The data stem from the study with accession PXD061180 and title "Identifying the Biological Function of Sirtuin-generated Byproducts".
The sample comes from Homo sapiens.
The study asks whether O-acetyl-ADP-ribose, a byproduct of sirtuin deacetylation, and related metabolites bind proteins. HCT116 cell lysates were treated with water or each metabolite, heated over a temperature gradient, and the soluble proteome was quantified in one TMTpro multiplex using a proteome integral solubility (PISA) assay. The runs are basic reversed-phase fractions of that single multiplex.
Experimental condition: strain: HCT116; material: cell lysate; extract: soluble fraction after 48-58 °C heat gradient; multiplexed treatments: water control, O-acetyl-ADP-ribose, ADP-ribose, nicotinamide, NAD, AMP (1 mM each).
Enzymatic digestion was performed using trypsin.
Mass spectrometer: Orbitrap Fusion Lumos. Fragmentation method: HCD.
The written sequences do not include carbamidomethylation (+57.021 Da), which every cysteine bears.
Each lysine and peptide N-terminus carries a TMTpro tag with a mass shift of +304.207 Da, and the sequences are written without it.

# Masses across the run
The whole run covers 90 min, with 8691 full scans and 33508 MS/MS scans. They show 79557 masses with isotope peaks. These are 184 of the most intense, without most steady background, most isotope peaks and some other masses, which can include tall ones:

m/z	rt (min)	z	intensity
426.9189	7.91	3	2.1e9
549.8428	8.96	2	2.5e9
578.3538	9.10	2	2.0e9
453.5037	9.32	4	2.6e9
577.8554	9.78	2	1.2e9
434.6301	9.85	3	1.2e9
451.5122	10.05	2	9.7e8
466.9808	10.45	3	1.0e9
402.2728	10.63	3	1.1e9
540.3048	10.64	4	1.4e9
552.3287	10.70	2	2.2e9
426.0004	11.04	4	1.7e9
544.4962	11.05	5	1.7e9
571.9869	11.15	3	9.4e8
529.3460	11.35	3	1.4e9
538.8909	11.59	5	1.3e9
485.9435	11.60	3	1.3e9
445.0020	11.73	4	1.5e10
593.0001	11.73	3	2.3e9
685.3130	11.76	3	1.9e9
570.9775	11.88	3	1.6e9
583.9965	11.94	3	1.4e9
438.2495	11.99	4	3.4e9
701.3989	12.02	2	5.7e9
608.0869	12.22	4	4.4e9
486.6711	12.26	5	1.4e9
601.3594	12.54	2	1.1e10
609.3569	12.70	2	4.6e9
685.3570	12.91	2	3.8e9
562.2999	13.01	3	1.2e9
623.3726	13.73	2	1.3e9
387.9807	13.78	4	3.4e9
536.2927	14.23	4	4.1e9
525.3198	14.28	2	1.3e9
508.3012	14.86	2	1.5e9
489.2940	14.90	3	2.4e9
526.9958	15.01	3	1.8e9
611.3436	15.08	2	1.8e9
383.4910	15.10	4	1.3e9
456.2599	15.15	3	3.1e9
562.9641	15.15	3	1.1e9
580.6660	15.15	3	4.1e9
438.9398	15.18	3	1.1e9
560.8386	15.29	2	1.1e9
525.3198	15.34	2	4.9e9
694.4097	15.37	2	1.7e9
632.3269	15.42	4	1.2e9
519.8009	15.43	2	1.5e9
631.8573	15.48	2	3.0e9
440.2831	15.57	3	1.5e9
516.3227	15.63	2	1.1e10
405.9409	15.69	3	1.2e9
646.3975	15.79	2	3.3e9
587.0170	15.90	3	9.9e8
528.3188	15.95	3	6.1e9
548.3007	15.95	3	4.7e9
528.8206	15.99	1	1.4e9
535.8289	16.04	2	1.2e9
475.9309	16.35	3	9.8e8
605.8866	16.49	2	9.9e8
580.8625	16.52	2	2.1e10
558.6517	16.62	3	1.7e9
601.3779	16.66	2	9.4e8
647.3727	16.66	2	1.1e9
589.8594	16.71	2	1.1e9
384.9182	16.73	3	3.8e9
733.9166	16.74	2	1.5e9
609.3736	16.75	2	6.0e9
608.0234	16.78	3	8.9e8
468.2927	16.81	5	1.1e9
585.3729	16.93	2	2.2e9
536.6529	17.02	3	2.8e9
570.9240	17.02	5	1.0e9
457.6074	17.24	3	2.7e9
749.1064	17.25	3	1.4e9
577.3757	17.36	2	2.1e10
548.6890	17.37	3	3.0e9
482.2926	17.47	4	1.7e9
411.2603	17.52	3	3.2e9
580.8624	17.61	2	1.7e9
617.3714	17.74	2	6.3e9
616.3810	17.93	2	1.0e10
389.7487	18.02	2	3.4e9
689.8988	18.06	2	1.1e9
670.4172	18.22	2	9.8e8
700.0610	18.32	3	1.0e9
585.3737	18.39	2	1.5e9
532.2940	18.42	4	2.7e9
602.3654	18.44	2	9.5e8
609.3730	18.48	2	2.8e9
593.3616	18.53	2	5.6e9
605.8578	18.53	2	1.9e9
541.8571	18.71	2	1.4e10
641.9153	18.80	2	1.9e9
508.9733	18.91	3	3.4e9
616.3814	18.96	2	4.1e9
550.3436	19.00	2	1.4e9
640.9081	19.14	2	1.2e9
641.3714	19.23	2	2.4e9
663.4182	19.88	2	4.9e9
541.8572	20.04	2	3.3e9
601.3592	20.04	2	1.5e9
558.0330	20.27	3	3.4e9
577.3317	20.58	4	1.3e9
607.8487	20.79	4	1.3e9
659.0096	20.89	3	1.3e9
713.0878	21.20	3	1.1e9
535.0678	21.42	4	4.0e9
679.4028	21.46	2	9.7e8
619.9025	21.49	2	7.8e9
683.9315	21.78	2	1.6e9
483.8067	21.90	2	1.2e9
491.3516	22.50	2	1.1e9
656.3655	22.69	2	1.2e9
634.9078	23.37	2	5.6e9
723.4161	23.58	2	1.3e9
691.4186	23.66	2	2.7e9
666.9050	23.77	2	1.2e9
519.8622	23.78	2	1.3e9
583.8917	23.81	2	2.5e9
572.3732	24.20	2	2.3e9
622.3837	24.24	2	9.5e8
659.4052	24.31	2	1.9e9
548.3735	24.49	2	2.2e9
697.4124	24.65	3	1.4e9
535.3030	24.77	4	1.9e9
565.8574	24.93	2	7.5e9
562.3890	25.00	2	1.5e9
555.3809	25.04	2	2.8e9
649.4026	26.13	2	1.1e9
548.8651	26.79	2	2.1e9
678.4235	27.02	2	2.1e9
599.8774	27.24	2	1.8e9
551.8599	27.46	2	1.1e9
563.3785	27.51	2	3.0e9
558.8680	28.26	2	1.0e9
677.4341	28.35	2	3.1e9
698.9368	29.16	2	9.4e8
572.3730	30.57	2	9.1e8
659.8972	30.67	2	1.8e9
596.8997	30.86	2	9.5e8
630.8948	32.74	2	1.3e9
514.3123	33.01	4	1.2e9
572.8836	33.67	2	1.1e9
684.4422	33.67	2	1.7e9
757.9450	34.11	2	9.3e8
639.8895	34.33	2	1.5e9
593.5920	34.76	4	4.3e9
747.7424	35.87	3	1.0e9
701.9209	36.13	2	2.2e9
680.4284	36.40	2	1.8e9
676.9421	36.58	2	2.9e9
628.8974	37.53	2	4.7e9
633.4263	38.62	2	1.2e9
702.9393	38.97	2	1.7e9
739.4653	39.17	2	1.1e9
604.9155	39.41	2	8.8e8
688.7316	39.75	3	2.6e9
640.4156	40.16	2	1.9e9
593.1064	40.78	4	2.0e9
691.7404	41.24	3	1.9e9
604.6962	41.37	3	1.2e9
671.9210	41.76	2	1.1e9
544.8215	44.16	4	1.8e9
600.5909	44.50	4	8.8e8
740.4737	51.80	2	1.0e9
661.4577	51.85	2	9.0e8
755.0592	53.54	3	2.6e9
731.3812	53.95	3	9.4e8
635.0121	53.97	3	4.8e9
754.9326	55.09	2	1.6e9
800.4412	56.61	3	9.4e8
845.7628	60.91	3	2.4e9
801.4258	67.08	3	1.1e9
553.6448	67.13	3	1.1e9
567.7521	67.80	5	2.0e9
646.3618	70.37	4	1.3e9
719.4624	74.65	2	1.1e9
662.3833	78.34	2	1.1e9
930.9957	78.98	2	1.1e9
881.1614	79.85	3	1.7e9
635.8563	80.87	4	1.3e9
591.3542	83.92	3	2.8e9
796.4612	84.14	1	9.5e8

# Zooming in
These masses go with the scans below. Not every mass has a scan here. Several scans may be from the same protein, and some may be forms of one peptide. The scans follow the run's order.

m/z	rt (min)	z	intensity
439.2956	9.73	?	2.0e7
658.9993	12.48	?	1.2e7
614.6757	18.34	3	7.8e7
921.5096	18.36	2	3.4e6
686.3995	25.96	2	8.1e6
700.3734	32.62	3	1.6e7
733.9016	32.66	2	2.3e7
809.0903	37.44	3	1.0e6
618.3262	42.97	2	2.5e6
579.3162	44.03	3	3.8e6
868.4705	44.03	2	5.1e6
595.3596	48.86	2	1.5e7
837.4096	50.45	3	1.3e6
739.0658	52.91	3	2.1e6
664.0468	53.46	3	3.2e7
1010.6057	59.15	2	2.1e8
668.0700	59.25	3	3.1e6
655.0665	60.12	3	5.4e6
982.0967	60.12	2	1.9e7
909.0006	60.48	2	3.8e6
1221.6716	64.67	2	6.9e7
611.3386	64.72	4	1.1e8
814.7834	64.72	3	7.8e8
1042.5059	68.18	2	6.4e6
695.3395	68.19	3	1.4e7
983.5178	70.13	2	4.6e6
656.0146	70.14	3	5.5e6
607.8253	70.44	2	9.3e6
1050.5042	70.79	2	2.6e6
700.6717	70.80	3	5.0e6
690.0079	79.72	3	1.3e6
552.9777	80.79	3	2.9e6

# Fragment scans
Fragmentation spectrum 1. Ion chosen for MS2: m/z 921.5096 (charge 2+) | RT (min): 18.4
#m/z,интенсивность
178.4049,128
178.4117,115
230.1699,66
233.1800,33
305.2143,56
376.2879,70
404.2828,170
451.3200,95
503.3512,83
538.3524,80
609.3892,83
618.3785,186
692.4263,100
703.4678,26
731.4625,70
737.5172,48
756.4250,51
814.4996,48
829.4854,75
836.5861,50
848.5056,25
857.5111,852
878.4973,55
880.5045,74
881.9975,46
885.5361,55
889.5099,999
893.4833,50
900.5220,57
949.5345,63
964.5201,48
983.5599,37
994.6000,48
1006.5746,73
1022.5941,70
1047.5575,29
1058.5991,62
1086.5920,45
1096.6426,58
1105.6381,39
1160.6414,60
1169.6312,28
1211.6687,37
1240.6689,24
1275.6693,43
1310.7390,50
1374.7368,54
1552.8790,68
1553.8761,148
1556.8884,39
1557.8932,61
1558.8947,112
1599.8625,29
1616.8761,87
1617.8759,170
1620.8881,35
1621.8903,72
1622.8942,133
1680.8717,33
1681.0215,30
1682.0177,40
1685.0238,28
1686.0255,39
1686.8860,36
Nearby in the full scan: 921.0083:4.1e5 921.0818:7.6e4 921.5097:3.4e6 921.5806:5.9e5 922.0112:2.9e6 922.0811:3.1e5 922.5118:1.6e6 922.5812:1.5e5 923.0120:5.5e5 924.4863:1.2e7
Likeliest peptide: VVDLM(+15.99)AHM(+15.99)ASK
Confidence in the match: high, 99%
Marked peaks: precursor-CH4SO²⁺ at 889.5099 | b3 at 618.3785 | b1 at 404.2828 | y4-CH4SO at 692.4263 | y1 at 451.3200 | b2 at 503.3512 | y3 at 609.3892 | y2 at 538.3524 | y5-CH4SO at 829.4854 | b4 at 731.4625 | b7-CH4SO at 1022.5941 | a1 at 376.2879 | b6 at 949.5345 | a7 at 1058.5991 | y8-CH4SO at 1160.6414 | y6-CH4SO at 900.5220 | whole tag at 305.2143 | b6-CH4SO at 885.5361 | b5 at 878.4973 | y10-CH4SO at 1374.7368 | y4 at 756.4250 | y5 at 893.4833 | b5-CH4SO at 814.4996 | y6 at 964.5201 | b7 at 1086.5920 | y9-CH4SO at 1275.6693 | y7-CH4SO at 1047.5575 | b8-CH4SO at 1169.6312 | a4 at 703.4678 | b9-CH4SO at 1240.6689

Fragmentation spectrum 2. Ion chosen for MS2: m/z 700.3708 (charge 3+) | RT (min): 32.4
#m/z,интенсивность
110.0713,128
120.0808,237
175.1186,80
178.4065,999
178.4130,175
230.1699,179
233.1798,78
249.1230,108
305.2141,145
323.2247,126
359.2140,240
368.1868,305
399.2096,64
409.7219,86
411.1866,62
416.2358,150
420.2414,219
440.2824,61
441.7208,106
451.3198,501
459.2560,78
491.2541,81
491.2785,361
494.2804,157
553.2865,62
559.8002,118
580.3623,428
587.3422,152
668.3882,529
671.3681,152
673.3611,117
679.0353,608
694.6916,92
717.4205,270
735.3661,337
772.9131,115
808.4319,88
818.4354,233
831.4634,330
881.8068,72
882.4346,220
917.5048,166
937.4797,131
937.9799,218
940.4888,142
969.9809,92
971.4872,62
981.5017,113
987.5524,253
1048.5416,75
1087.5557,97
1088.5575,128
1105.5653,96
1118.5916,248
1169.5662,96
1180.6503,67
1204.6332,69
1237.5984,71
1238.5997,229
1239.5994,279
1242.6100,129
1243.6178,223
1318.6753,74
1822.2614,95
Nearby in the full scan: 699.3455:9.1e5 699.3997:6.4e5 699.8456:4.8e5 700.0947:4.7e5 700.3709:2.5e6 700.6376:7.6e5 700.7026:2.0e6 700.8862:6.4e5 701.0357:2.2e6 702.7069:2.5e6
Likeliest peptide: DAPM(+15.99)FVMGVNHEK
Confidence in the match: high, 98%
Marked peaks: precursor-CH4SO³⁺ at 679.0353 | y1 at 451.3198 | y2 at 580.3623 | b2 at 491.2785 | b4 at 735.3661 | y4 at 831.4634 | y3 at 717.4205 | y6 at 987.5524 | y7 at 1118.5916 | y3²⁺ at 359.2140 | immonium F at 120.0808 | b5-CH4SO at 818.4354 | b5 at 882.4346 | b1 at 420.2414 | b6-CH4SO at 917.5048 | y6²⁺ at 494.2804 | b4-CH4SO at 671.3681 | y4²⁺ at 416.2358 | whole tag at 305.2141 | immonium H at 110.0713 | y7²⁺ at 559.8002 | b6 at 981.5017 | b8 at 1169.5662 | b8-CH4SO at 1105.5653 | precursor-NH3³⁺ at 694.6916 | b7-CH4SO at 1048.5416 | b10-CH4SO at 1318.6753 | b9-CH4SO at 1204.6332

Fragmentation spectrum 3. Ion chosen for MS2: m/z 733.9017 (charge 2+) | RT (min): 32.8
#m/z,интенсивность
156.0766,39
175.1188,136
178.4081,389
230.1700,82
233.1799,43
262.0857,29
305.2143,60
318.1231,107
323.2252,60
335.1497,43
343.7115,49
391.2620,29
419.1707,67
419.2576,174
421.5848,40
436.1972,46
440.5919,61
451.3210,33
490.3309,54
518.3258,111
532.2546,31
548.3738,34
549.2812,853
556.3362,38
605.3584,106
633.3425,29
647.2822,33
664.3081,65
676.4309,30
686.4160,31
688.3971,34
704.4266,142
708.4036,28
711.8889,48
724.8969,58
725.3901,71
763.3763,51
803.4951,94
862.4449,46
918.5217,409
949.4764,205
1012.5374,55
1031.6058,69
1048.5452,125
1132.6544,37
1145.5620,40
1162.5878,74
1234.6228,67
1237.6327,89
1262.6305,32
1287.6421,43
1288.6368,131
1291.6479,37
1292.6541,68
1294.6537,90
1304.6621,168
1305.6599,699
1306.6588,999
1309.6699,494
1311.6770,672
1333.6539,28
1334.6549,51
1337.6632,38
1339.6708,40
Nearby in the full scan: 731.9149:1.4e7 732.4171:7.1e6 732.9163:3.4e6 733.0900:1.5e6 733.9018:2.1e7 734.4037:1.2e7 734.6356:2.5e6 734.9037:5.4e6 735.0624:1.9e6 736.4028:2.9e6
Likeliest peptide: NVSVVDLTCR
Confidence in the match: high, 99%
Marked peaks: y4 at 549.2812 | b6 at 918.5217 | y8 at 949.4764 | b1 at 419.2576 | b4 at 704.4266 | y1 at 175.1188 | y9 at 1048.5452 | b2 at 518.3258 | y2-NH3 at 318.1231 | b3 at 605.3584 | b5 at 803.4951 | precursor-NH3²⁺ at 725.3901 | b7 at 1031.6058 | y3-NH3 at 419.1707 | y5 at 664.3081 | whole tag at 305.2143 | precursor-H2O²⁺ at 724.8969 | a2 at 490.3309 | y6 at 763.3763 | y7 at 862.4449 | y3 at 436.1972 | y2 at 335.1497 | b8 at 1132.6544 | y5-NH3 at 647.2822 | y4-NH3 at 532.2546 | b4-H2O at 686.4160 | a4 at 676.4309 | a1 at 391.2620

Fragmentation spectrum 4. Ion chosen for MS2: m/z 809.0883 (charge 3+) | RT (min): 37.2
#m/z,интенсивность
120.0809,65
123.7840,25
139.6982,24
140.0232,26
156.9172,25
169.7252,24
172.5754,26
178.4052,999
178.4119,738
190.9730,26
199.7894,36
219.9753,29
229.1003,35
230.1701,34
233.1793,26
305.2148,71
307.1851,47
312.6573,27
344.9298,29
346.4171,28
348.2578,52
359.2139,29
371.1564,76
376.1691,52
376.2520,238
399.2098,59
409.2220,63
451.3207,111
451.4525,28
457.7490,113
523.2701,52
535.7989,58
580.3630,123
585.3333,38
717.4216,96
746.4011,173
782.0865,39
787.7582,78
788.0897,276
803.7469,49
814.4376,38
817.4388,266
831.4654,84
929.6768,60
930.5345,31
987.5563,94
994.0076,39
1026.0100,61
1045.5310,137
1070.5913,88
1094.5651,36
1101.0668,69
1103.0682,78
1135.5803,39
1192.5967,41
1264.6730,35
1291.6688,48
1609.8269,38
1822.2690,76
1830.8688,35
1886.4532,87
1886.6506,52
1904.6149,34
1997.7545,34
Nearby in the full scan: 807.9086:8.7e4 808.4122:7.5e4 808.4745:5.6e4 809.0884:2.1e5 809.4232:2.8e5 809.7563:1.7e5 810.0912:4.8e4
Relative to scan 2, this peptide measures about 326.15 Da heavier. Shared peaks include that scan's y1, y2, y3, y3²⁺, y4 and y6. Shifted by that mass: scan 2's b1 to 746.4011 (b5 here), b2 to 817.4388 (b6 here).
Likeliest peptide: APSADAPMFVM(+15.99)GVNHEK
Confidence in the match: high, 99%
Marked peaks: b6 at 817.4388 | b1 at 376.2520 | b5 at 746.4011 | b8 at 1045.5310 | y2 at 580.3630 | y1 at 451.3207 | y3 at 717.4216 | y6 at 987.5563 | y7-CH4SO at 1070.5913 | y4 at 831.4654 | precursor-CH4SO³⁺ at 787.7582 | int(PSAD) at 371.1564 | whole tag at 305.2148 | immonium F at 120.0809 | a1 at 348.2578 | int(PMF) at 376.1691 | b10 at 1291.6688 | b9 at 1192.5967 | y4-NH3 at 814.4376 | y5 at 930.5345 | y3²⁺ at 359.2139

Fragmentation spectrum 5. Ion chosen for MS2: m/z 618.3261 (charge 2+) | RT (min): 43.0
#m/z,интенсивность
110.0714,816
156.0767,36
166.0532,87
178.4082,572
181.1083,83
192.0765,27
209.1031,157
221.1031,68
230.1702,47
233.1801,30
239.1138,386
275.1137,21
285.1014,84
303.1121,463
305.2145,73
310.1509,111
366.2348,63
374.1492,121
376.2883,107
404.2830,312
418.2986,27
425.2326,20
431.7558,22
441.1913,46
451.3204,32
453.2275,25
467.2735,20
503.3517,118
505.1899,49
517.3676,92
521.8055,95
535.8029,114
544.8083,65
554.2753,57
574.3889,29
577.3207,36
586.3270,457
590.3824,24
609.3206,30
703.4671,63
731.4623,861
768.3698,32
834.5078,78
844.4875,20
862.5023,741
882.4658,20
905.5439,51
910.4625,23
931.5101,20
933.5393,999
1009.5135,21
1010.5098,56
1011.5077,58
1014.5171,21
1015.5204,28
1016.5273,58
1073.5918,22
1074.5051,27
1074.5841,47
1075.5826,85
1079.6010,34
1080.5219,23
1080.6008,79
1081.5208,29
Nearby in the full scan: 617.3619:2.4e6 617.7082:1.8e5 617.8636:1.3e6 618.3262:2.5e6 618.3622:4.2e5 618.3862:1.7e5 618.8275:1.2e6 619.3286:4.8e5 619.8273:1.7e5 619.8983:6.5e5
Compared with scan 1, the neutral mass is about 606.37 Da lighter. The peaks in common include that scan's b1, b2 and b4.
Likeliest peptide: VVDLMAHM(+15.99)
Confidence in the match: high, 99%
Marked peaks: b6 at 933.5393 | b4 at 731.4623 | immonium H at 110.0714 | b5 at 862.5023 | y2 at 303.1121 | precursor-CH4SO²⁺ at 586.3270 | y2-CH4SO at 239.1138 | b1 at 404.2830 | int(AH) at 209.1031 | y3 at 374.1492 | b2 at 503.3517 | b7²⁺ at 535.8029 | y3-CH4SO at 310.1509 | a1 at 376.2883 | y1 at 166.0532 | y2-H2O at 285.1014 | int(AH-CO) at 181.1083 | a5 at 834.5078 | whole tag at 305.2145 | a4 at 703.4671 | y5-CH4SO at 554.2753 | a6 at 905.5439 | y4 at 505.1899 | y4-CH4SO at 441.1913 | y7-CH4SO at 768.3698 | precursor-H2O²⁺ at 609.3206 | int(LMAH) at 453.2275 | a3 at 590.3824 | b5-H2O at 844.4875

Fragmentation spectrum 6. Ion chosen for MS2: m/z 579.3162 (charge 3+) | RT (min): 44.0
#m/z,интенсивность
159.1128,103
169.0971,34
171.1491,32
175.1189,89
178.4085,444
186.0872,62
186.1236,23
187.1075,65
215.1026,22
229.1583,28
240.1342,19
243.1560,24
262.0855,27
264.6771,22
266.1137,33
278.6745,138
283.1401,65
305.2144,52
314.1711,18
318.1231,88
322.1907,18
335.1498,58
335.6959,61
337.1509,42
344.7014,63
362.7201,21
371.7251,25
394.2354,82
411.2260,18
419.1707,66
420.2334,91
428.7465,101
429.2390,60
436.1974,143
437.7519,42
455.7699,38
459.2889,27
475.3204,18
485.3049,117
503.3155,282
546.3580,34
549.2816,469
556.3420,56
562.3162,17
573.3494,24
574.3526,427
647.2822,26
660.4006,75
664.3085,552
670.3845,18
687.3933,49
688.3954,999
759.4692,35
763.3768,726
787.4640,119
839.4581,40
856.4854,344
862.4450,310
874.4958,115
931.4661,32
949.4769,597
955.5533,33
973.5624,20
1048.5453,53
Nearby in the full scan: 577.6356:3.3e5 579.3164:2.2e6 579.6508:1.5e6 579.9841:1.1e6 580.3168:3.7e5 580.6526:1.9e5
Relative to scan 3, the neutral mass is about 269.14 Da heavier. Recurring here: scan 3's y2, y3, y4, y5, y6, y7, y8 and y9. Shifted by that mass: scan 3's b1 to 688.3954 (b4 here), b2 to 787.4640 (b5 here), b3 to 874.4958 (b6 here), b4 to 973.5624 (b7 here).
Likeliest peptide: PTANVSVVDLTCR
Confidence in the match: high, 99%
Marked peaks: b4 at 688.3954 | y6 at 763.3768 | y8 at 949.4769 | y5 at 664.3085 | y4 at 549.2816 | b3 at 574.3526 | b6-H2O at 856.4854 | y7 at 862.4450 | b2 at 503.3155 | y3 at 436.1974 | b5 at 787.4640 | b2-H2O at 485.3049 | b6 at 874.4958 | int(VS-CO) at 159.1128 | y1 at 175.1189 | y2-NH3 at 318.1231 | a4 at 660.4006 | y3-NH3 at 419.1707 | int(VS) at 187.1075 | int(AN) at 186.0872 | y2 at 335.1498 | b3-H2O at 556.3420 | y9 at 1048.5453 | whole tag at 305.2144 | a5 at 759.4692 | a3 at 546.3580 | int(VS-H2O) at 169.0971 | b7-H2O at 955.5533 | y8-H2O at 931.4661 | int(TC) at 262.0855 | y5-NH3 at 647.2822 | int(VD) at 215.1026 | b7 at 973.5624 | b4-H2O at 670.3845 | a2 at 475.3204 | int(VVD) at 314.1711

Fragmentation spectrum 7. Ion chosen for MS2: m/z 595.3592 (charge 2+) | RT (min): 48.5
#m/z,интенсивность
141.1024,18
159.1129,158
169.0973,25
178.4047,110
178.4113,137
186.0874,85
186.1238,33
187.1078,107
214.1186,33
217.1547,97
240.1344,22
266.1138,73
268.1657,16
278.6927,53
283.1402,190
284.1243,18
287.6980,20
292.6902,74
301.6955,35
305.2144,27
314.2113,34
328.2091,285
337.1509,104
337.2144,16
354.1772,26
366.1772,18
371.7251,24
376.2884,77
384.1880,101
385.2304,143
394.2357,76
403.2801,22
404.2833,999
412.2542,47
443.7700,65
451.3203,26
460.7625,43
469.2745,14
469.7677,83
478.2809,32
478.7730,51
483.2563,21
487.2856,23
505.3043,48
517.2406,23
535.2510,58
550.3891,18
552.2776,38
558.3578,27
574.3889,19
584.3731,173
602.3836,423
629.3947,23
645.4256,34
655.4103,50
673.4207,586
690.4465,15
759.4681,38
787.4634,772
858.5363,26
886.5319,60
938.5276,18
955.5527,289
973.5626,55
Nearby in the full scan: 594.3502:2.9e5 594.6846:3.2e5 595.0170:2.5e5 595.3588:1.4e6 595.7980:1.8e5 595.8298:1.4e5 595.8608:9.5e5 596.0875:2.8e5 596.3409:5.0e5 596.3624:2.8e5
Likeliest peptide: VPTANVSVV
Confidence in the match: high, 99%
Marked peaks: b1 at 404.2833 | b5 at 787.4634 | b4 at 673.4207 | b3 at 602.3836 | b7-H2O at 955.5527 | b3-H2O at 584.3731 | int(VS-CO) at 159.1129 | int(VS) at 187.1078 | int(PTAN) at 384.1880 | y2 at 217.1547 | int(AN) at 186.0874 | a1 at 376.2884 | b6 at 886.5319 | b7 at 973.5626 | b4-H2O at 655.4103 | a5 at 759.4681 | a4 at 645.4256 | int(NV-CO) at 186.1238 | int(NV) at 214.1186 | whole tag at 305.2144 | a6 at 858.5363 | int(VS-H2O) at 169.0973 | int(PTANV) at 483.2563 | a3 at 574.3889

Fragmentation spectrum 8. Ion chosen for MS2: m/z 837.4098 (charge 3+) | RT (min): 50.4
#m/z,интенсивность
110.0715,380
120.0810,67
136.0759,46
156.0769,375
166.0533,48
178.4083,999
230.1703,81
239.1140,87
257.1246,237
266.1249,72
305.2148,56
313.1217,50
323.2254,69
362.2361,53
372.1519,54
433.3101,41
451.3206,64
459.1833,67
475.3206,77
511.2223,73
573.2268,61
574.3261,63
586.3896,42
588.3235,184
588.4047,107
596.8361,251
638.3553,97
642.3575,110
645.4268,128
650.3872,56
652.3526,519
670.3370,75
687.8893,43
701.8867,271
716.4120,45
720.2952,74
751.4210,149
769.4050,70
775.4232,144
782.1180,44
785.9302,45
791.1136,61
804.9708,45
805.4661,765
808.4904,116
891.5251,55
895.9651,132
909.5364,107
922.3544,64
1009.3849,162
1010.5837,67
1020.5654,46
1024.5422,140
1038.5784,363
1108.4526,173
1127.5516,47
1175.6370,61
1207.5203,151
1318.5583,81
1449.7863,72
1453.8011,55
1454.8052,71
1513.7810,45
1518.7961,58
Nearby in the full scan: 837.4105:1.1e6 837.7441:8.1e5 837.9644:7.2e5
Likeliest peptide: GILGYTEHQVVSSDFNSDTH
Confidence in the match: high, 99%
Marked peaks: b9²⁺ at 652.3526 | immonium H at 110.0715 | y1 at 156.0769 | b7 at 1038.5784 | b10²⁺ at 701.8867 | y2 at 257.1246 | b8²⁺ at 588.3235 | y10 at 1108.4526 | y9 at 1009.3849 | y11 at 1207.5203 | b11²⁺ at 751.4210 | b14²⁺ at 895.9651 | b4 at 645.4268 | b5 at 808.4904 | b6 at 909.5364 | b3 at 588.4047 | y2-H2O at 239.1140 | y12-NH3 at 1318.5583 | b2 at 475.3206 | y6 at 720.2952 | int(HQ) at 266.1249 | immonium F at 120.0810 | y4 at 459.1833 | a7 at 1010.5837 | y8 at 922.3544 | b8 at 1175.6370 | y5 at 573.2268 | whole tag at 305.2148 | b6-H2O at 891.5251 | y3 at 372.1519 | b1 at 362.2361 | b18²⁺ at 1127.5516 | immonium Y at 136.0759 | b7-H2O at 1020.5654 | b12-H2O²⁺ at 785.9302

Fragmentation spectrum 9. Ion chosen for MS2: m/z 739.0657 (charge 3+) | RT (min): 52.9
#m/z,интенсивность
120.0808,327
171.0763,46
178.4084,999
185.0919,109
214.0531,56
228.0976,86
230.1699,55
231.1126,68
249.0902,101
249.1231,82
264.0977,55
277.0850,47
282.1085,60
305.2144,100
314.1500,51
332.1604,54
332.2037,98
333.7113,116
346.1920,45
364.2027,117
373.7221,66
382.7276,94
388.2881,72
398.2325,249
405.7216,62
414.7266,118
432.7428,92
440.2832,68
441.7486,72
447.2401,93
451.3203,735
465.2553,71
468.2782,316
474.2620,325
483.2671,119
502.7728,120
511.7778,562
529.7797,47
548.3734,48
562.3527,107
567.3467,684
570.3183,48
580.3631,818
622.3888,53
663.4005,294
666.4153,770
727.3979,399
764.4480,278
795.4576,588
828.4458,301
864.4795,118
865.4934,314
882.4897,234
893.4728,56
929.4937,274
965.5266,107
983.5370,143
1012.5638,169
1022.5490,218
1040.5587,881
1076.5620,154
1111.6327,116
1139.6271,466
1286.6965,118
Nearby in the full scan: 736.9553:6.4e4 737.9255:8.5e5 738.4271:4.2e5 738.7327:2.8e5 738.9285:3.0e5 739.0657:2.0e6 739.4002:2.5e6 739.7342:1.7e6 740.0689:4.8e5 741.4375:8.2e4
Likeliest peptide: YVVESTGVFTTM(+15.99)EK
Confidence in the match: high, 99%
Marked peaks: b7 at 1040.5587 | y2 at 580.3631 | b3 at 666.4153 | y1 at 451.3203 | b2 at 567.3467 | b4 at 795.4576 | b8 at 1139.6271 | y3 at 727.3979 | immonium F at 120.0808 | b1 at 468.2782 | y5-CH4SO at 865.4934 | y4 at 828.4458 | y3-CH4SO at 663.4005 | y4-CH4SO at 764.4480 | y5 at 929.4937 | b5 at 882.4897 | b7-H2O at 1022.5490 | a7 at 1012.5638 | y6 at 1076.5620 | b6 at 983.5370 | y4²⁺ at 414.7266 | b5-H2O at 864.4795 | b9 at 1286.6965 | y3²⁺ at 364.2027 | a8 at 1111.6327 | b6-H2O at 965.5266 | y2-H2O at 562.3527 | int(TM(+15.99)) at 249.0902 | whole tag at 305.2144 | y3-CH4SO²⁺ at 332.2037 | y4-CH4SO²⁺ at 382.7276 | int(FT) at 249.1231 | y5²⁺ at 465.2553 | a1 at 440.2832 | int(FT-H2O) at 231.1126 | y4-H2O²⁺ at 405.7216 | y6-H2O²⁺ at 529.7797 | int(M(+15.99)E) at 277.0850

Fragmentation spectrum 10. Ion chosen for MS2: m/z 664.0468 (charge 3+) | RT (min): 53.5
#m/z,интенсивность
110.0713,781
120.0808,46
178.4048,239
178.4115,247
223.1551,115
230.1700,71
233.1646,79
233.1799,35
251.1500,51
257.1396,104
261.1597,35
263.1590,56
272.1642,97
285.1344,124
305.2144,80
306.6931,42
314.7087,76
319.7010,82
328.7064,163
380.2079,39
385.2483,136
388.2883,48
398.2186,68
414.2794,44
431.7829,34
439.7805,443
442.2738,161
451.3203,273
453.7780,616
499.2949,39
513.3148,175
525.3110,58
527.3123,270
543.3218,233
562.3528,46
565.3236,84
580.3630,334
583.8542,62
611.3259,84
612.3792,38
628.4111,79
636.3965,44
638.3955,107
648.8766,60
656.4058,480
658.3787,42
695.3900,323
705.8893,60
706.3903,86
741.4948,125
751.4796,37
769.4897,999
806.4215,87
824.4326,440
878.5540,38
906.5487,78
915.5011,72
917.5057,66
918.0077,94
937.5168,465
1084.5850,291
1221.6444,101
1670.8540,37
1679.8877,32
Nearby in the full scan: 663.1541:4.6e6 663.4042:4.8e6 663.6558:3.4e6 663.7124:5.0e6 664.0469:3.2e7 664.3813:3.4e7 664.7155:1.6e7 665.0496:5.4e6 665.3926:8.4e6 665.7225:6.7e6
Likeliest peptide: HTLLHFLEDEK
Confidence in the match: high, 99%
Marked peaks: b4 at 769.4897 | immonium H at 110.0713 | b5²⁺ at 453.7780 | b3 at 656.4058 | y5 at 937.5168 | y4 at 824.4326 | y2 at 580.3630 | y3 at 695.3900 | y6 at 1084.5850 | y1 at 451.3203 | b6²⁺ at 527.3123 | b2 at 543.3218 | b3²⁺ at 328.7064 | b1 at 442.2738 | b4²⁺ at 385.2483 | a4 at 741.4948 | int(HF) at 285.1344 | int(LH-CO) at 223.1551 | b3-H2O at 638.3955 | int(HF-CO) at 257.1396 | y7 at 1221.6444 | b2²⁺ at 272.1642 | y4-H2O at 806.4215 | b9²⁺ isotope at 706.3903 | y7²⁺ at 611.3259 | b3-H2O²⁺ at 319.7010 | whole tag at 305.2144 | int(FL-CO) at 233.1646 | a3 at 628.4111 | b5 at 906.5487 | int(LHF) at 398.2186 | b7²⁺ at 583.8542 | b9²⁺ at 705.8893 | b2-H2O at 525.3110 | b2-H2O²⁺ at 263.1590 | int(LH) at 251.1500 | y2-H2O at 562.3528 | immonium F at 120.0808 | a1 at 414.2794 | a5 at 878.5540 | b4-H2O at 751.4796 | int(FL) at 261.1597

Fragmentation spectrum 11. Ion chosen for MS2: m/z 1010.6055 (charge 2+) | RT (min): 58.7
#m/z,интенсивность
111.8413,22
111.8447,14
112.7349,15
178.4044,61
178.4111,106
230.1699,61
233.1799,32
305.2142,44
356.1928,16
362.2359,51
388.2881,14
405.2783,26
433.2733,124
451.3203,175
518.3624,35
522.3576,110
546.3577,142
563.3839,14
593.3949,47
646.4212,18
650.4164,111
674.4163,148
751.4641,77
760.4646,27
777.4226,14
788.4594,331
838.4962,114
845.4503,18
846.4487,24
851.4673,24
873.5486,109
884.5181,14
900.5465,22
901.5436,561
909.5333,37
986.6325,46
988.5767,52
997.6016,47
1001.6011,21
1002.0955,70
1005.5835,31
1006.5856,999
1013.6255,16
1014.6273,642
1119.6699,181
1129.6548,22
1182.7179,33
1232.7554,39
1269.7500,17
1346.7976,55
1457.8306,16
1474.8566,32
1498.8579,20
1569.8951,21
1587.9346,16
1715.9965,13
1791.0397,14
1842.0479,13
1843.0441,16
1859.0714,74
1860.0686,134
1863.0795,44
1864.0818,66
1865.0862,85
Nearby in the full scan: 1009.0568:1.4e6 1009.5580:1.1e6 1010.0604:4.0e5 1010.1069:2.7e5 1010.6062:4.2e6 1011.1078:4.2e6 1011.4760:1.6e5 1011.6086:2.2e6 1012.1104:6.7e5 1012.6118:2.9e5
Likeliest peptide: GALQNIIPASTGAAK
Confidence in the match: high, 99%
Marked peaks: y8 at 1006.5856 | b7 at 1014.6273 | b6 at 901.5436 | b5 at 788.4594 | y9 at 1119.6699 | y1 at 451.3203 | b4 at 674.4163 | b3 at 546.3577 | b2 at 433.2733 | y6 at 838.4962 | y4 at 650.4164 | y2 at 522.3576 | a6 at 873.5486 | y5 at 751.4641 | precursor-NH3²⁺ at 1002.0955 | y11 at 1346.7976 | y8-H2O at 988.5767 | b1 at 362.2359 | y3 at 593.3949 | b7-NH3 at 997.6016 | a7 at 986.6325 | whole tag at 305.2142 | y10 at 1232.7554 | y7 at 909.5333 | a3 at 518.3624 | b9 at 1182.7179 | y12 at 1474.8566 | a5 at 760.4646 | a2 at 405.2783 | precursor-H2O²⁺ at 1001.6011 | b14 at 1569.8951 | b13 at 1498.8579 | a4 at 646.4212 | b10 at 1269.7500 | y12-NH3 at 1457.8306 | y13 at 1587.9346 | int(LQN) at 356.1928 | b6-NH3 at 884.5181

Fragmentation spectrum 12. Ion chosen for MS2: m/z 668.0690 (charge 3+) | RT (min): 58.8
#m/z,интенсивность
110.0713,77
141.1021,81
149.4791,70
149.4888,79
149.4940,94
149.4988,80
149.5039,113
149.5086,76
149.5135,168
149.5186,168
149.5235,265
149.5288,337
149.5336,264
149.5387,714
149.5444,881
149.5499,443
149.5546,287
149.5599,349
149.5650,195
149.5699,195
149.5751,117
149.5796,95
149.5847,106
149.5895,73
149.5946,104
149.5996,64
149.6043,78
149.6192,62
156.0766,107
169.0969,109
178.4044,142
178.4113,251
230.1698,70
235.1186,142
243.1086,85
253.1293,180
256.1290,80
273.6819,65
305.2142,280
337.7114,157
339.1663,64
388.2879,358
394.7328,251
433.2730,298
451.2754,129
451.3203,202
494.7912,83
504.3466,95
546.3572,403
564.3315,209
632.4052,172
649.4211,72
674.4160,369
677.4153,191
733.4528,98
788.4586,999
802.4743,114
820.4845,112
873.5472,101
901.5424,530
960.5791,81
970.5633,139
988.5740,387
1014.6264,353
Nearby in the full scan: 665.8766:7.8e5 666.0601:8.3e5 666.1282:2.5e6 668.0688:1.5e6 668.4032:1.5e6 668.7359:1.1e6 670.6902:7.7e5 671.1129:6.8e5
Likeliest peptide: not identified

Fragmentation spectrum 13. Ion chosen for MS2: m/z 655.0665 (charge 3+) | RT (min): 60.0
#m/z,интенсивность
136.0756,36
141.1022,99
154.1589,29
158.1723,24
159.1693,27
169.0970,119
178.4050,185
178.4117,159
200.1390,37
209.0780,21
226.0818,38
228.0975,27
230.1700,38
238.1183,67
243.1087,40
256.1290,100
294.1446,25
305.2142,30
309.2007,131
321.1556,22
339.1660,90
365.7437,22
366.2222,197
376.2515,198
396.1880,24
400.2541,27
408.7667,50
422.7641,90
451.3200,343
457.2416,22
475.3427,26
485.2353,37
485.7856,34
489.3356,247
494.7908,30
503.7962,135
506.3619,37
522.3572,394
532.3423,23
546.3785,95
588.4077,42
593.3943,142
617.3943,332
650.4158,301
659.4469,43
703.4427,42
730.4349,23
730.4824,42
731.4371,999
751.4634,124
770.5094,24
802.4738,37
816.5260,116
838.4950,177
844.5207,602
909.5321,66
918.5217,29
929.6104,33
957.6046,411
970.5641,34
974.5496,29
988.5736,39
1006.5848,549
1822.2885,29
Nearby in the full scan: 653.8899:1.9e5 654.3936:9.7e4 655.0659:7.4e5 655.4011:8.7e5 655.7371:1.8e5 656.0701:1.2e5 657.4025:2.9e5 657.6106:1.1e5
Against scan 11, the neutral mass is about 57.02 Da lighter. Shared peaks include scan 11's y1, y2, y3, y4, y5, y6, y7 and y8. Moved by the same mass: scan 11's b2 to 376.2515 (b1 here), b3 to 489.3356 (b2 here), b4 to 617.3943 (b3 here), b5 to 731.4371 (b4 here), b6 to 844.5207 (b5 here).
Likeliest peptide: ALQNIIPASTGAAK
Confidence in the match: high, 99%
Marked peaks: b4 at 731.4371 | b5 at 844.5207 | y8 at 1006.5848 | b6 at 957.6046 | y2 at 522.3572 | y1 at 451.3200 | b3 at 617.3943 | y4 at 650.4158 | b2 at 489.3356 | b1 at 376.2515 | y6 at 838.4950 | y3 at 593.3943 | y8²⁺ at 503.7962 | y5 at 751.4634 | int(PA) at 169.0970 | a5 at 816.5260 | int(PAS) at 256.1290 | int(PA-CO) at 141.1022 | int(PAS-H2O) at 238.1183 | y7 at 909.5321 | a4 at 703.4427 | int(QN) at 243.1087 | y8-H2O at 988.5736 | int(PASTGA) at 485.2353 | a6 at 929.6104 | y8-H2O²⁺ at 494.7908 | whole tag at 305.2142

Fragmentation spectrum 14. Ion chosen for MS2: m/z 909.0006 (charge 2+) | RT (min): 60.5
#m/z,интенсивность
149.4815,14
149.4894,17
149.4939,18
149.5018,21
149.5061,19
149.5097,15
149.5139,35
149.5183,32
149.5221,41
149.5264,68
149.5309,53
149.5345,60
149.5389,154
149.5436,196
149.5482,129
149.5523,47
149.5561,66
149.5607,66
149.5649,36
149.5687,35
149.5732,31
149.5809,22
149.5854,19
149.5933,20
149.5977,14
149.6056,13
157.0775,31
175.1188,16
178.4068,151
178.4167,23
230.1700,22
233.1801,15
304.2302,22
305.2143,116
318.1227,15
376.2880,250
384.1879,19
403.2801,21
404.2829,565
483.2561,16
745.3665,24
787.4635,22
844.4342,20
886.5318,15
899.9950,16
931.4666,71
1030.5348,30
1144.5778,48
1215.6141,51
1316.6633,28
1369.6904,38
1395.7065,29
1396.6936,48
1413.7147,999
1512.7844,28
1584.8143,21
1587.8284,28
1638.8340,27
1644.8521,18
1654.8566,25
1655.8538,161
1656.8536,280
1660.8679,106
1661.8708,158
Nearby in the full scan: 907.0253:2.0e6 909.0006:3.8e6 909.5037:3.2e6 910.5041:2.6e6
Likeliest peptide: VPTANVSVVD(-18.01)LTCR
Confidence in the match: low, 50%
Competing matches: VPTANVSVVDLT(-18.01)CR (low, 40%)
Marked peaks (first sequence): y13 at 1413.7147 | b1 at 404.2829 | a1 at 376.2880 | whole tag at 305.2143 | y8 at 931.4666 | y11 at 1215.6141 | y13-NH3 at 1396.6936 | y10 at 1144.5778 | y9 at 1030.5348 | y13-H2O at 1395.7065 | y12 at 1316.6633 | y6 at 745.3665 | b5 at 787.4635 | y7 at 844.4342 | int(PTAN) at 384.1879 | precursor-H2O²⁺ at 899.9950 | int(PTANV) at 483.2561 | y1 at 175.1188 | y2-NH3 at 318.1227 | b6 at 886.5318

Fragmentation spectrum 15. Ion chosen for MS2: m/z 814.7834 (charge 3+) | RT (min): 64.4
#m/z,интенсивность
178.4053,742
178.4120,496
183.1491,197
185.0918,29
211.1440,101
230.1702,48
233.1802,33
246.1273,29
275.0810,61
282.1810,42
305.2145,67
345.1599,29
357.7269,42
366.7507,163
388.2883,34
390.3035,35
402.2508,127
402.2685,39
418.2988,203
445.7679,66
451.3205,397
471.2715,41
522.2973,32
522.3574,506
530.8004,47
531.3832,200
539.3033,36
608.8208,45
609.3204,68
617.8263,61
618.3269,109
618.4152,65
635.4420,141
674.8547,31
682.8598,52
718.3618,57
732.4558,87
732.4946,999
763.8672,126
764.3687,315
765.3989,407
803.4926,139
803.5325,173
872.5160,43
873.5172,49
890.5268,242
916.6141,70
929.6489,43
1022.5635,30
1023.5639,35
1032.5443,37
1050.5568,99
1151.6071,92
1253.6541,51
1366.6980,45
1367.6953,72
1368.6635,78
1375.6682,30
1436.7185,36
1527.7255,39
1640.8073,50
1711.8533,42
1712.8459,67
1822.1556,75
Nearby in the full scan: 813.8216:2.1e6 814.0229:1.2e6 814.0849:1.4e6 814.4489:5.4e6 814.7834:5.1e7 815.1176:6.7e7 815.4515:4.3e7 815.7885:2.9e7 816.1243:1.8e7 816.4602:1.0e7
Likeliest peptide: IISNASCTTNCLAPLAK
Confidence in the match: high, 99%
Marked peaks: y4 at 732.4946 | y2 at 522.3574 | y1 at 451.3205 | b6 at 890.5268 | b1 at 418.2988 | b2 at 531.3832 | int(PL-CO) at 183.1491 | y5 at 803.5325 | y4²⁺ at 366.7507 | y3 at 635.4420 | b5 at 803.4926 | int(PL) at 211.1440 | b7 at 1050.5568 | b8 at 1151.6071 | b4 at 732.4558 | b10 isotope at 1367.6953 | y6 at 916.6141 | whole tag at 305.2145 | b3 at 618.4152 | int(NC) at 275.0810 | b10 at 1366.6980 | b6-H2O at 872.5160 | int(LAP) at 282.1810 | y5²⁺ at 402.2685 | b7-H2O at 1032.5443 | a7 isotope at 1023.5639 | a1 at 390.3035 | a7 at 1022.5635 | int(CLA) at 345.1599

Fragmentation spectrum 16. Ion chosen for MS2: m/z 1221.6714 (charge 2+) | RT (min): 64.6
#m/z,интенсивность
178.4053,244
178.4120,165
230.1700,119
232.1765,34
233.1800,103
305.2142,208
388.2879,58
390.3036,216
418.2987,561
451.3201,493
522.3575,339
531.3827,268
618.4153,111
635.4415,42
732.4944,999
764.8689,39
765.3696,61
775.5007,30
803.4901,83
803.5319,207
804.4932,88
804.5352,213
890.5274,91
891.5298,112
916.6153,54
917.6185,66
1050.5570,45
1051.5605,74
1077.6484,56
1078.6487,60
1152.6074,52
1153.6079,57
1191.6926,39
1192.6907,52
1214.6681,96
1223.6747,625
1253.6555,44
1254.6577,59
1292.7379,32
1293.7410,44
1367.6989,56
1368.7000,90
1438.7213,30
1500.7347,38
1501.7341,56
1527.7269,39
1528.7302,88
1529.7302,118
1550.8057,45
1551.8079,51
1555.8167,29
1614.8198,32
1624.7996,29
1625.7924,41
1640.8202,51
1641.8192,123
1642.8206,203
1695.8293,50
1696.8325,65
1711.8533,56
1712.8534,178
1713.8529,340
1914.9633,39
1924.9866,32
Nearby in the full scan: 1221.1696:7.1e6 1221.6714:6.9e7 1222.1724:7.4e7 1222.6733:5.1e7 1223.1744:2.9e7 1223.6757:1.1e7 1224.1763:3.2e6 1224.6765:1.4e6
The same neutral mass as scan 15, at another charge and at about the same time. Recurring here: that scan's b6, b7, y1, y2, y3, y4, y5 and y6.
Likeliest peptide: IISNASCTTNCLAPLAK
Confidence in the match: high, 99%
Marked peaks: y4 at 732.4944 | b1 at 418.2987 | y1 at 451.3201 | y2 at 522.3575 | b2 at 531.3827 | a1 at 390.3036 | y5 isotope at 804.5352 | whole tag at 305.2142 | y5 at 803.5319 | b3 at 618.4153 | b6 at 890.5274 | b5 at 803.4901 | y6 at 916.6153 | b7 at 1050.5570 | y3 at 635.4415 | a5 at 775.5007

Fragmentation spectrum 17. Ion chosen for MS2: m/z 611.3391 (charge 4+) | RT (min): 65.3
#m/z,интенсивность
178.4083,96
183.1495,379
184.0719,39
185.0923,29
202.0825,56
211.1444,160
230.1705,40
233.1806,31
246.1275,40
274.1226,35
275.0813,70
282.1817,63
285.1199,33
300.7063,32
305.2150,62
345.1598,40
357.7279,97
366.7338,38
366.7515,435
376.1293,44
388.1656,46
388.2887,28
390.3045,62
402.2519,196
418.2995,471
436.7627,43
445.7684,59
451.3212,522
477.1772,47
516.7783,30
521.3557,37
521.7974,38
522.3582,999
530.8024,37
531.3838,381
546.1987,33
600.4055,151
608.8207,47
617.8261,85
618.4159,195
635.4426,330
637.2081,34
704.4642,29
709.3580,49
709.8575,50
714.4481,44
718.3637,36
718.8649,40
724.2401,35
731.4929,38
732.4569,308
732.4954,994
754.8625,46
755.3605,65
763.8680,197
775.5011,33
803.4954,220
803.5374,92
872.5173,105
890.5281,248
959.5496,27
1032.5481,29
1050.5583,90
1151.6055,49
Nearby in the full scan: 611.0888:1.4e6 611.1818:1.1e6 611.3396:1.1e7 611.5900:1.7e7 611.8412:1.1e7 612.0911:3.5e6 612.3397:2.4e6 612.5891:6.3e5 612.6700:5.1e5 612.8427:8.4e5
Same neutral mass as scan 16, at another charge. Shared peaks include scan 16's b5, b6, b7, y1, y2, y3, y4 and y5.
Likeliest peptide: IISNASCTTNCLAPLAK
Confidence in the match: high, 99%
Marked peaks: y2 at 522.3582 | y4 at 732.4954 | y1 at 451.3212 | b1 at 418.2995 | y4²⁺ at 366.7515 | b2 at 531.3838 | int(PL-CO) at 183.1495 | y3 at 635.4426 | b4 at 732.4569 | b6 at 890.5281 | b5 at 803.4954 | b3 at 618.4159 | int(PL) at 211.1444 | b3-H2O at 600.4055 | b6-H2O at 872.5173 | y5 at 803.5374 | b7 at 1050.5583 | int(NC) at 275.0813 | int(LAP) at 282.1817 | whole tag at 305.2150 | a1 at 390.3045 | int(SN) at 202.0825 | b8 at 1151.6055 | int(CTTN) at 477.1772 | int(NCL) at 388.1656 | int(TNC) at 376.1293 | b4-H2O at 714.4481 | int(CL-CO) at 246.1275 | int(CLA) at 345.1598 | int(SN-H2O) at 184.0719 | int(CL) at 274.1226 | a5 at 775.5011 | a4 at 704.4642 | b7-H2O at 1032.5481

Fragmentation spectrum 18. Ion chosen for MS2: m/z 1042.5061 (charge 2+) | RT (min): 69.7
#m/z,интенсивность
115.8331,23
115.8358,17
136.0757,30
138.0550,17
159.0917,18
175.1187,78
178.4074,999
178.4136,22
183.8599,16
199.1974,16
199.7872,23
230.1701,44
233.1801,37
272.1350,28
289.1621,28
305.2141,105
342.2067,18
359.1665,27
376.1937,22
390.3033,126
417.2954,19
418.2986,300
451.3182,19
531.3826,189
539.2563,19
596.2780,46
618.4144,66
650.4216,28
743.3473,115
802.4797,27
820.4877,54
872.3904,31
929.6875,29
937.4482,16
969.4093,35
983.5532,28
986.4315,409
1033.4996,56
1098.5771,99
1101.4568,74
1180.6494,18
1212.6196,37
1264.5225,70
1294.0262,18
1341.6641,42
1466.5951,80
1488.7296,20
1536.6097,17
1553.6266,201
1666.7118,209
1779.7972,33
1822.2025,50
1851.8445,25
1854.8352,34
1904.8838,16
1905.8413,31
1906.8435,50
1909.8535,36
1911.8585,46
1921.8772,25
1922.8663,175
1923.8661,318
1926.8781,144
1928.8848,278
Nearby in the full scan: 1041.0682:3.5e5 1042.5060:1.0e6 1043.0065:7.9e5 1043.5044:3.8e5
Likeliest peptide: LISW(+15.99)YDNEFGYSNR
Confidence in the match: fairly high, 90%
Marked peaks: y8 at 986.4315 | b1 at 418.2986 | y13 at 1666.7118 | y12 at 1553.6266 | b2 at 531.3826 | a1 at 390.3033 | y6 at 743.3473 | whole tag at 305.2141 | b6 at 1098.5771 | y11 at 1466.5951 | y1 at 175.1187 | y9 at 1101.4568 | y10 at 1264.5225 | b3 at 618.4144 | precursor-H2O²⁺ at 1033.4996 | b4 at 820.4877 | y5 at 596.2780 | b8 at 1341.6641 | b7 at 1212.6196 | y8-NH3 at 969.4093 | y7 at 872.3904 | immonium Y at 136.0757 | y2 at 289.1621 | y2-NH3 at 272.1350 | b5 at 983.5532 | b4-H2O at 802.4797 | y3-NH3 at 359.1665 | y3 at 376.1937 | b9 at 1488.7296 | y4 at 539.2563 | immonium W at 159.0917 | y12-NH3 at 1536.6097

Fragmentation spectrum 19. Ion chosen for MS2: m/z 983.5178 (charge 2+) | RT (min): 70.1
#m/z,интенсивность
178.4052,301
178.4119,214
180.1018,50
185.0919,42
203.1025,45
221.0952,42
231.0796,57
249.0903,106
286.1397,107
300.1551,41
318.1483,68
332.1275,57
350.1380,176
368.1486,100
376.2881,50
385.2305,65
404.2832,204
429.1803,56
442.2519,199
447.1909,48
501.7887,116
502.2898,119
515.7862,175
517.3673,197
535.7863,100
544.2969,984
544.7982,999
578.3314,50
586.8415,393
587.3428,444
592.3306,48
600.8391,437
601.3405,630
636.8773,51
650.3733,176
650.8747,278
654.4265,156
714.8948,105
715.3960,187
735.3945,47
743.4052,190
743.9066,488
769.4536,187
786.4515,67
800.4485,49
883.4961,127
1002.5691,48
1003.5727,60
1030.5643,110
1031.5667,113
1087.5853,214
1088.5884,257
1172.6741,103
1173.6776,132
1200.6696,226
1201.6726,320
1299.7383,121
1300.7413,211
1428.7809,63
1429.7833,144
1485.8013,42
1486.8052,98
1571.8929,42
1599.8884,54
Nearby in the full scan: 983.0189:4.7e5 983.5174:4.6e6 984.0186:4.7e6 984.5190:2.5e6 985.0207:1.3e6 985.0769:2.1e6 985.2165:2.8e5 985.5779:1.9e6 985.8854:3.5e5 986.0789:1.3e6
Likeliest peptide: VIHDNFGIVEGLM(+15.99)TT
Confidence in the match: high, 99%
Marked peaks: b7²⁺ isotope at 544.7982 | b7²⁺ at 544.2969 | b8²⁺ isotope at 601.3405 | b8²⁺ at 600.8391 | b8 isotope at 1201.6726 | b9²⁺ isotope at 650.8747 | b7 isotope at 1088.5884 | b8 at 1200.6696 | b7 at 1087.5853 | b1 at 404.2832 | b2 at 517.3673 | b11²⁺ at 743.4052 | b4 at 769.4536 | b9²⁺ at 650.3733 | y3-H2O at 350.1380 | b3 at 654.4265 | a8 isotope at 1173.6776 | b5 at 883.4961 | b9 at 1299.7383 | b6 isotope at 1031.5667 | b6 at 1030.5643 | int(VEG) at 286.1397 | b10²⁺ at 714.8948 | a8 at 1172.6741 | y3 at 368.1486 | b7-NH3²⁺ at 535.7863 | int(GLM(+15.99)) at 318.1483 | b10 at 1428.7809 | a6 isotope at 1003.5727 | a1 at 376.2881 | b8-NH3²⁺ at 592.3306 | int(EGLM(+15.99)) at 447.1909 | a6 at 1002.5691 | y2-H2O at 203.1025 | b11 at 1485.8013 | int(EGL) at 300.1551

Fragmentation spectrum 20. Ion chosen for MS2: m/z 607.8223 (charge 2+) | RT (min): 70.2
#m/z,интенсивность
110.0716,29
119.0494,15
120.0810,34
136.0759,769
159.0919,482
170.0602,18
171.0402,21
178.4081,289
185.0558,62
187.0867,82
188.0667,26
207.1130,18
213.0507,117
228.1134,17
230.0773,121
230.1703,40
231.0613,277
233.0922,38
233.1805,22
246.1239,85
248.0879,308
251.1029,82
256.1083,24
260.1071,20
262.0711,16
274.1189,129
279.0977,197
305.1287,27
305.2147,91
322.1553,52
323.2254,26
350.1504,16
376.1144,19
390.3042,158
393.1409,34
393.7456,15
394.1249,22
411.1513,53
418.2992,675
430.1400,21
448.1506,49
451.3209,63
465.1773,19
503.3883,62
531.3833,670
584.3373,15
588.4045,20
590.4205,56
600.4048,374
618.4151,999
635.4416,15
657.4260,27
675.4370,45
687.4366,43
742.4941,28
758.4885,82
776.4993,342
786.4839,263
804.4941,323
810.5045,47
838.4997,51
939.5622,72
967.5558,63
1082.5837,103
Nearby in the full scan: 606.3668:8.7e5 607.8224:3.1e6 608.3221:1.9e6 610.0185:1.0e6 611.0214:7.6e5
Compared with scan 18, this peptide measures about 869.37 Da lighter. Shared peaks include that scan's b1, b2 and b3.
Likeliest peptide: LISWYDN
Confidence in the match: high, 99%
Marked peaks: b3 at 618.4151 | immonium Y at 136.0759 | b1 at 418.2992 | b2 at 531.3833 | immonium W at 159.0919 | b3-H2O at 600.4048 | a4 at 776.4993 | b4 at 804.4941 | y2 at 248.0879 | y2-NH3 at 231.0613 | b4-H2O at 786.4839 | int(YD) at 279.0977 | a1 at 390.3042 | int(SW) at 274.1189 | y2-H2O at 230.0773 | b6 at 1082.5837 | whole tag at 305.2147 | int(SW-CO) at 246.1239 | int(YD-CO) at 251.1029 | a5 at 939.5622 | b5 at 967.5558 | a2 at 503.3883 | a3 at 590.4205 | y3 at 411.1513 | int(WY-CO) at 322.1553 | y3-H2O at 393.1409 | int(SW-H2O) at 256.1083 | y3-NH3 at 394.1249 | int(WYD) at 465.1773 | int(WY) at 350.1504

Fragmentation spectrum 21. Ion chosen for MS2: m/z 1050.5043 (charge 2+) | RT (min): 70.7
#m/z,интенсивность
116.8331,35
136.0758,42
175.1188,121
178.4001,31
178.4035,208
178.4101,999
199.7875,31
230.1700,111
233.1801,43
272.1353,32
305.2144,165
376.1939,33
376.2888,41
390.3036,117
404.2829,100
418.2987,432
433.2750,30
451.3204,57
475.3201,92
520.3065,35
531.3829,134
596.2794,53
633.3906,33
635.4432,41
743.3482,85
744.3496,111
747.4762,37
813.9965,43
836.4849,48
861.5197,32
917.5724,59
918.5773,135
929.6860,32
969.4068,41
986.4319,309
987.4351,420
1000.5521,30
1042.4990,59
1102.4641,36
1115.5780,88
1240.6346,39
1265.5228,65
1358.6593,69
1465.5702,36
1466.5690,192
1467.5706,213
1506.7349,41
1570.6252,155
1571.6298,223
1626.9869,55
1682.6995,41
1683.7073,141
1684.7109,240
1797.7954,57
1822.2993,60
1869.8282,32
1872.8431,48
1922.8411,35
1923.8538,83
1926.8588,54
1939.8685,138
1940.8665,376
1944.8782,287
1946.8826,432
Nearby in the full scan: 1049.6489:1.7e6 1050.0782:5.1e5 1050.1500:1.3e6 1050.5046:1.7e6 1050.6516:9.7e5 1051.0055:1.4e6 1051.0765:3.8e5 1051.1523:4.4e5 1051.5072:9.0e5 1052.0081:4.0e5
Against scan 18, the neutral mass is about 16.00 Da heavier. Recurring here: scan 18's b1, b2, y1, y3, y5, y6 and y8. Moved by the same mass: scan 18's b4 to 836.4849, y13 to 1682.6995.
Likeliest peptide: LISW(+31.99)YDNEFGYSNR
Confidence in the match: fairly high, 90%
Marked peaks: b1 at 418.2987 | y8 at 986.4319 | whole tag at 305.2144 | b2 at 531.3829 | y1 at 175.1188 | a1 at 390.3036 | y6 at 743.3482 | y5 at 596.2794 | b4 at 836.4849 | immonium Y at 136.0758 | y13 at 1682.6995 | y8-NH3 at 969.4068 | y11-NH3 at 1465.5702 | y3 at 376.1939 | y2-NH3 at 272.1353

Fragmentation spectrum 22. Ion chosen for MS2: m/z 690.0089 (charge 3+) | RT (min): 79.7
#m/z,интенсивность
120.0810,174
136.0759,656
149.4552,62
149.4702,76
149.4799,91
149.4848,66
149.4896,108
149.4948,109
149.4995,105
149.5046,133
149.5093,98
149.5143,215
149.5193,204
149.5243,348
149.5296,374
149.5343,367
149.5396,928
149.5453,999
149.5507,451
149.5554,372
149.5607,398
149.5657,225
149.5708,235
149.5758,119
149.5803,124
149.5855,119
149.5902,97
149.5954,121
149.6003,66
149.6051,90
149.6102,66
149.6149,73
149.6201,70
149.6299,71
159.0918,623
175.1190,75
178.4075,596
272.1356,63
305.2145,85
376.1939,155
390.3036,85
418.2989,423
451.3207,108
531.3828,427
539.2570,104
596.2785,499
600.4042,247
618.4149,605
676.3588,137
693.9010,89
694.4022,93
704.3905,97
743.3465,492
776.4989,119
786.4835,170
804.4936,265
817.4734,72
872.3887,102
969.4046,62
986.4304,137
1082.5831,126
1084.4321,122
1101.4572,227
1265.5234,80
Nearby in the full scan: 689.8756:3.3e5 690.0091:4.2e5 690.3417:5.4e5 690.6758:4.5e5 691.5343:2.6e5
Compared with scan 18, the neutral mass is about 15.99 Da lighter. Recurring here: scan 18's y1, y3, y4, y5, y6, y7, y8 and y9. Shifted by that mass: scan 18's b4 to 804.4936, b6 to 1082.5831.
Likeliest peptide: LISWYDNEFGYSNR
Confidence in the match: high, 99%
Marked peaks: immonium Y at 136.0759 | immonium W at 159.0918 | b3 at 618.4149 | y5 at 596.2785 | y6 at 743.3465 | b2 at 531.3828 | b1 at 418.2989 | b4 at 804.4936 | b3-H2O at 600.4042 | y9 at 1101.4572 | immonium F at 120.0810 | b4-H2O at 786.4835 | y3 at 376.1939 | y8 at 986.4304 | b6 at 1082.5831 | y9-NH3 at 1084.4321 | a4 at 776.4989 | y4 at 539.2570 | y7 at 872.3887 | a1 at 390.3036 | whole tag at 305.2145 | y1 at 175.1190 | y2-NH3 at 272.1356 | y8-NH3 at 969.4046

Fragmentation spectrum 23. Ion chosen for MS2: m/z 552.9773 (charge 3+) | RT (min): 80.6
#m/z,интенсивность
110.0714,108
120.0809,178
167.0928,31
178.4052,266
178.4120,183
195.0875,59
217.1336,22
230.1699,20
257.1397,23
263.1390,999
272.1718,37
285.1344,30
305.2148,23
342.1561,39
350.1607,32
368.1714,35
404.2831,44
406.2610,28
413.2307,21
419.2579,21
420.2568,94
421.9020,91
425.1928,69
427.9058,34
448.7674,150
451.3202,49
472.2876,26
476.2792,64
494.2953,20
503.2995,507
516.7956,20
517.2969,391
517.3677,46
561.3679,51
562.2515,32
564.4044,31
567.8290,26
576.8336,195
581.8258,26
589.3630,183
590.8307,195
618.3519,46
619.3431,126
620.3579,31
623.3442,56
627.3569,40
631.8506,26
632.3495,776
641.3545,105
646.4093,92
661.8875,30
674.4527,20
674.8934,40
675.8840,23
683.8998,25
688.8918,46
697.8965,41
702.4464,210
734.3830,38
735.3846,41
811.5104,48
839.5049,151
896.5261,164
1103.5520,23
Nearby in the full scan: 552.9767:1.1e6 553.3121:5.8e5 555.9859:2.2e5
Likeliest peptide: NGLLHGHFTLPF
Confidence in the match: high, 99%
Marked peaks: y2 at 263.1390 | b9-H2O²⁺ at 632.3495 | b7²⁺ at 517.2969 | b4 at 702.4464 | b8²⁺ at 590.8307 | b3 at 589.3630 | immonium F at 120.0809 | b6 at 896.5261 | b5 at 839.5049 | b6²⁺ at 448.7674 | immonium H at 110.0714 | b9²⁺ at 641.3545 | b5²⁺ at 420.2568 | b2 at 476.2792 | int(HG) at 195.0875 | a3 at 561.3679 | a5 at 811.5104 | b10-H2O²⁺ at 688.8918 | b10²⁺ at 697.8965 | int(GHF) at 342.1561 | int(HG-CO) at 167.0928 | int(HF) at 285.1344 | b8-H2O²⁺ at 581.8258 | whole tag at 305.2148 | int(HF-CO) at 257.1397 | b1 at 419.2579 | a4 at 674.4527

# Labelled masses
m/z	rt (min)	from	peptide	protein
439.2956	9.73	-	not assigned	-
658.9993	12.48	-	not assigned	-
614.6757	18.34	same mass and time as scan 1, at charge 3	VVDLM(+15.99)AHM(+15.99)ASK	GAPDH
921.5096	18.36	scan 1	VVDLM(+15.99)AHM(+15.99)ASK	GAPDH
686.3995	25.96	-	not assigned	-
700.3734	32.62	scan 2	DAPM(+15.99)FVMGVNHEK	GAPDH
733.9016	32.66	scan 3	NVSVVDLTCR	GAPDH
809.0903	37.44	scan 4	APSADAPMFVM(+15.99)GVNHEK	GAPDH
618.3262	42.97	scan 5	VVDLMAHM(+15.99)	GAPDH
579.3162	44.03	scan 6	PTANVSVVDLTCR	GAPDH
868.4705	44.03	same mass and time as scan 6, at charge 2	PTANVSVVDLTCR	GAPDH
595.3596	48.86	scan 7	VPTANVSVV	GAPDH
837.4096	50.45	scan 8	GILGYTEHQVVSSDFNSDTH	GAPDH
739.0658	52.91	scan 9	YVVESTGVFTTM(+15.99)EK	GAPDH
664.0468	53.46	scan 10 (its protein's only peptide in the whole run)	HTLLHFLEDEK	SEC63 (rests on one peptide)
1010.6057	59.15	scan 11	GALQNIIPASTGAAK	GAPDH
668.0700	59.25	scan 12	not assigned	-
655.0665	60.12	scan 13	ALQNIIPASTGAAK	GAPDH
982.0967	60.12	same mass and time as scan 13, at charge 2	ALQNIIPASTGAAK	GAPDH
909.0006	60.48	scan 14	VPTANVSVVD(-18.01)LTCR (site uncertain)	GAPDH
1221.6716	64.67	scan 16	IISNASCTTNCLAPLAK	GAPDH
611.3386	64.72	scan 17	IISNASCTTNCLAPLAK	GAPDH
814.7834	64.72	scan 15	IISNASCTTNCLAPLAK	GAPDH
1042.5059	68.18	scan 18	LISW(+15.99)YDNEFGYSNR	GAPDH
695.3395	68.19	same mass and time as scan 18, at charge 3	LISW(+15.99)YDNEFGYSNR	GAPDH
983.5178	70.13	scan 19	VIHDNFGIVEGLM(+15.99)TT	GAPDH
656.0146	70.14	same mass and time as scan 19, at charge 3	VIHDNFGIVEGLM(+15.99)TT	GAPDH
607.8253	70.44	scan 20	LISWYDN	GAPDH (or a close relative)
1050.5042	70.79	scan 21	LISW(+31.99)YDNEFGYSNR	GAPDH
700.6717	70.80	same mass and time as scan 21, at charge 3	LISW(+31.99)YDNEFGYSNR	GAPDH
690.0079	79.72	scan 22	LISWYDNEFGYSNR	GAPDH
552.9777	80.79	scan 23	NGLLHGHFTLPF	ELP1

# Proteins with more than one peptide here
- Scans 1, 2, 3, 4, 5, 6, 7, 8, 9, 11, 13, 14, 15, 16, 17, 18, 19, 20, 21 and 22: 16 peptides of Glyceraldehyde-3-phosphate dehydrogenase (GAPDH, P04406). These scans cover residues 94-107, 123-139, 146-177, 201-215, 235-248, 272-291 and 310-334 of its 335 residues. 1 of the peptides could also come from a close relative.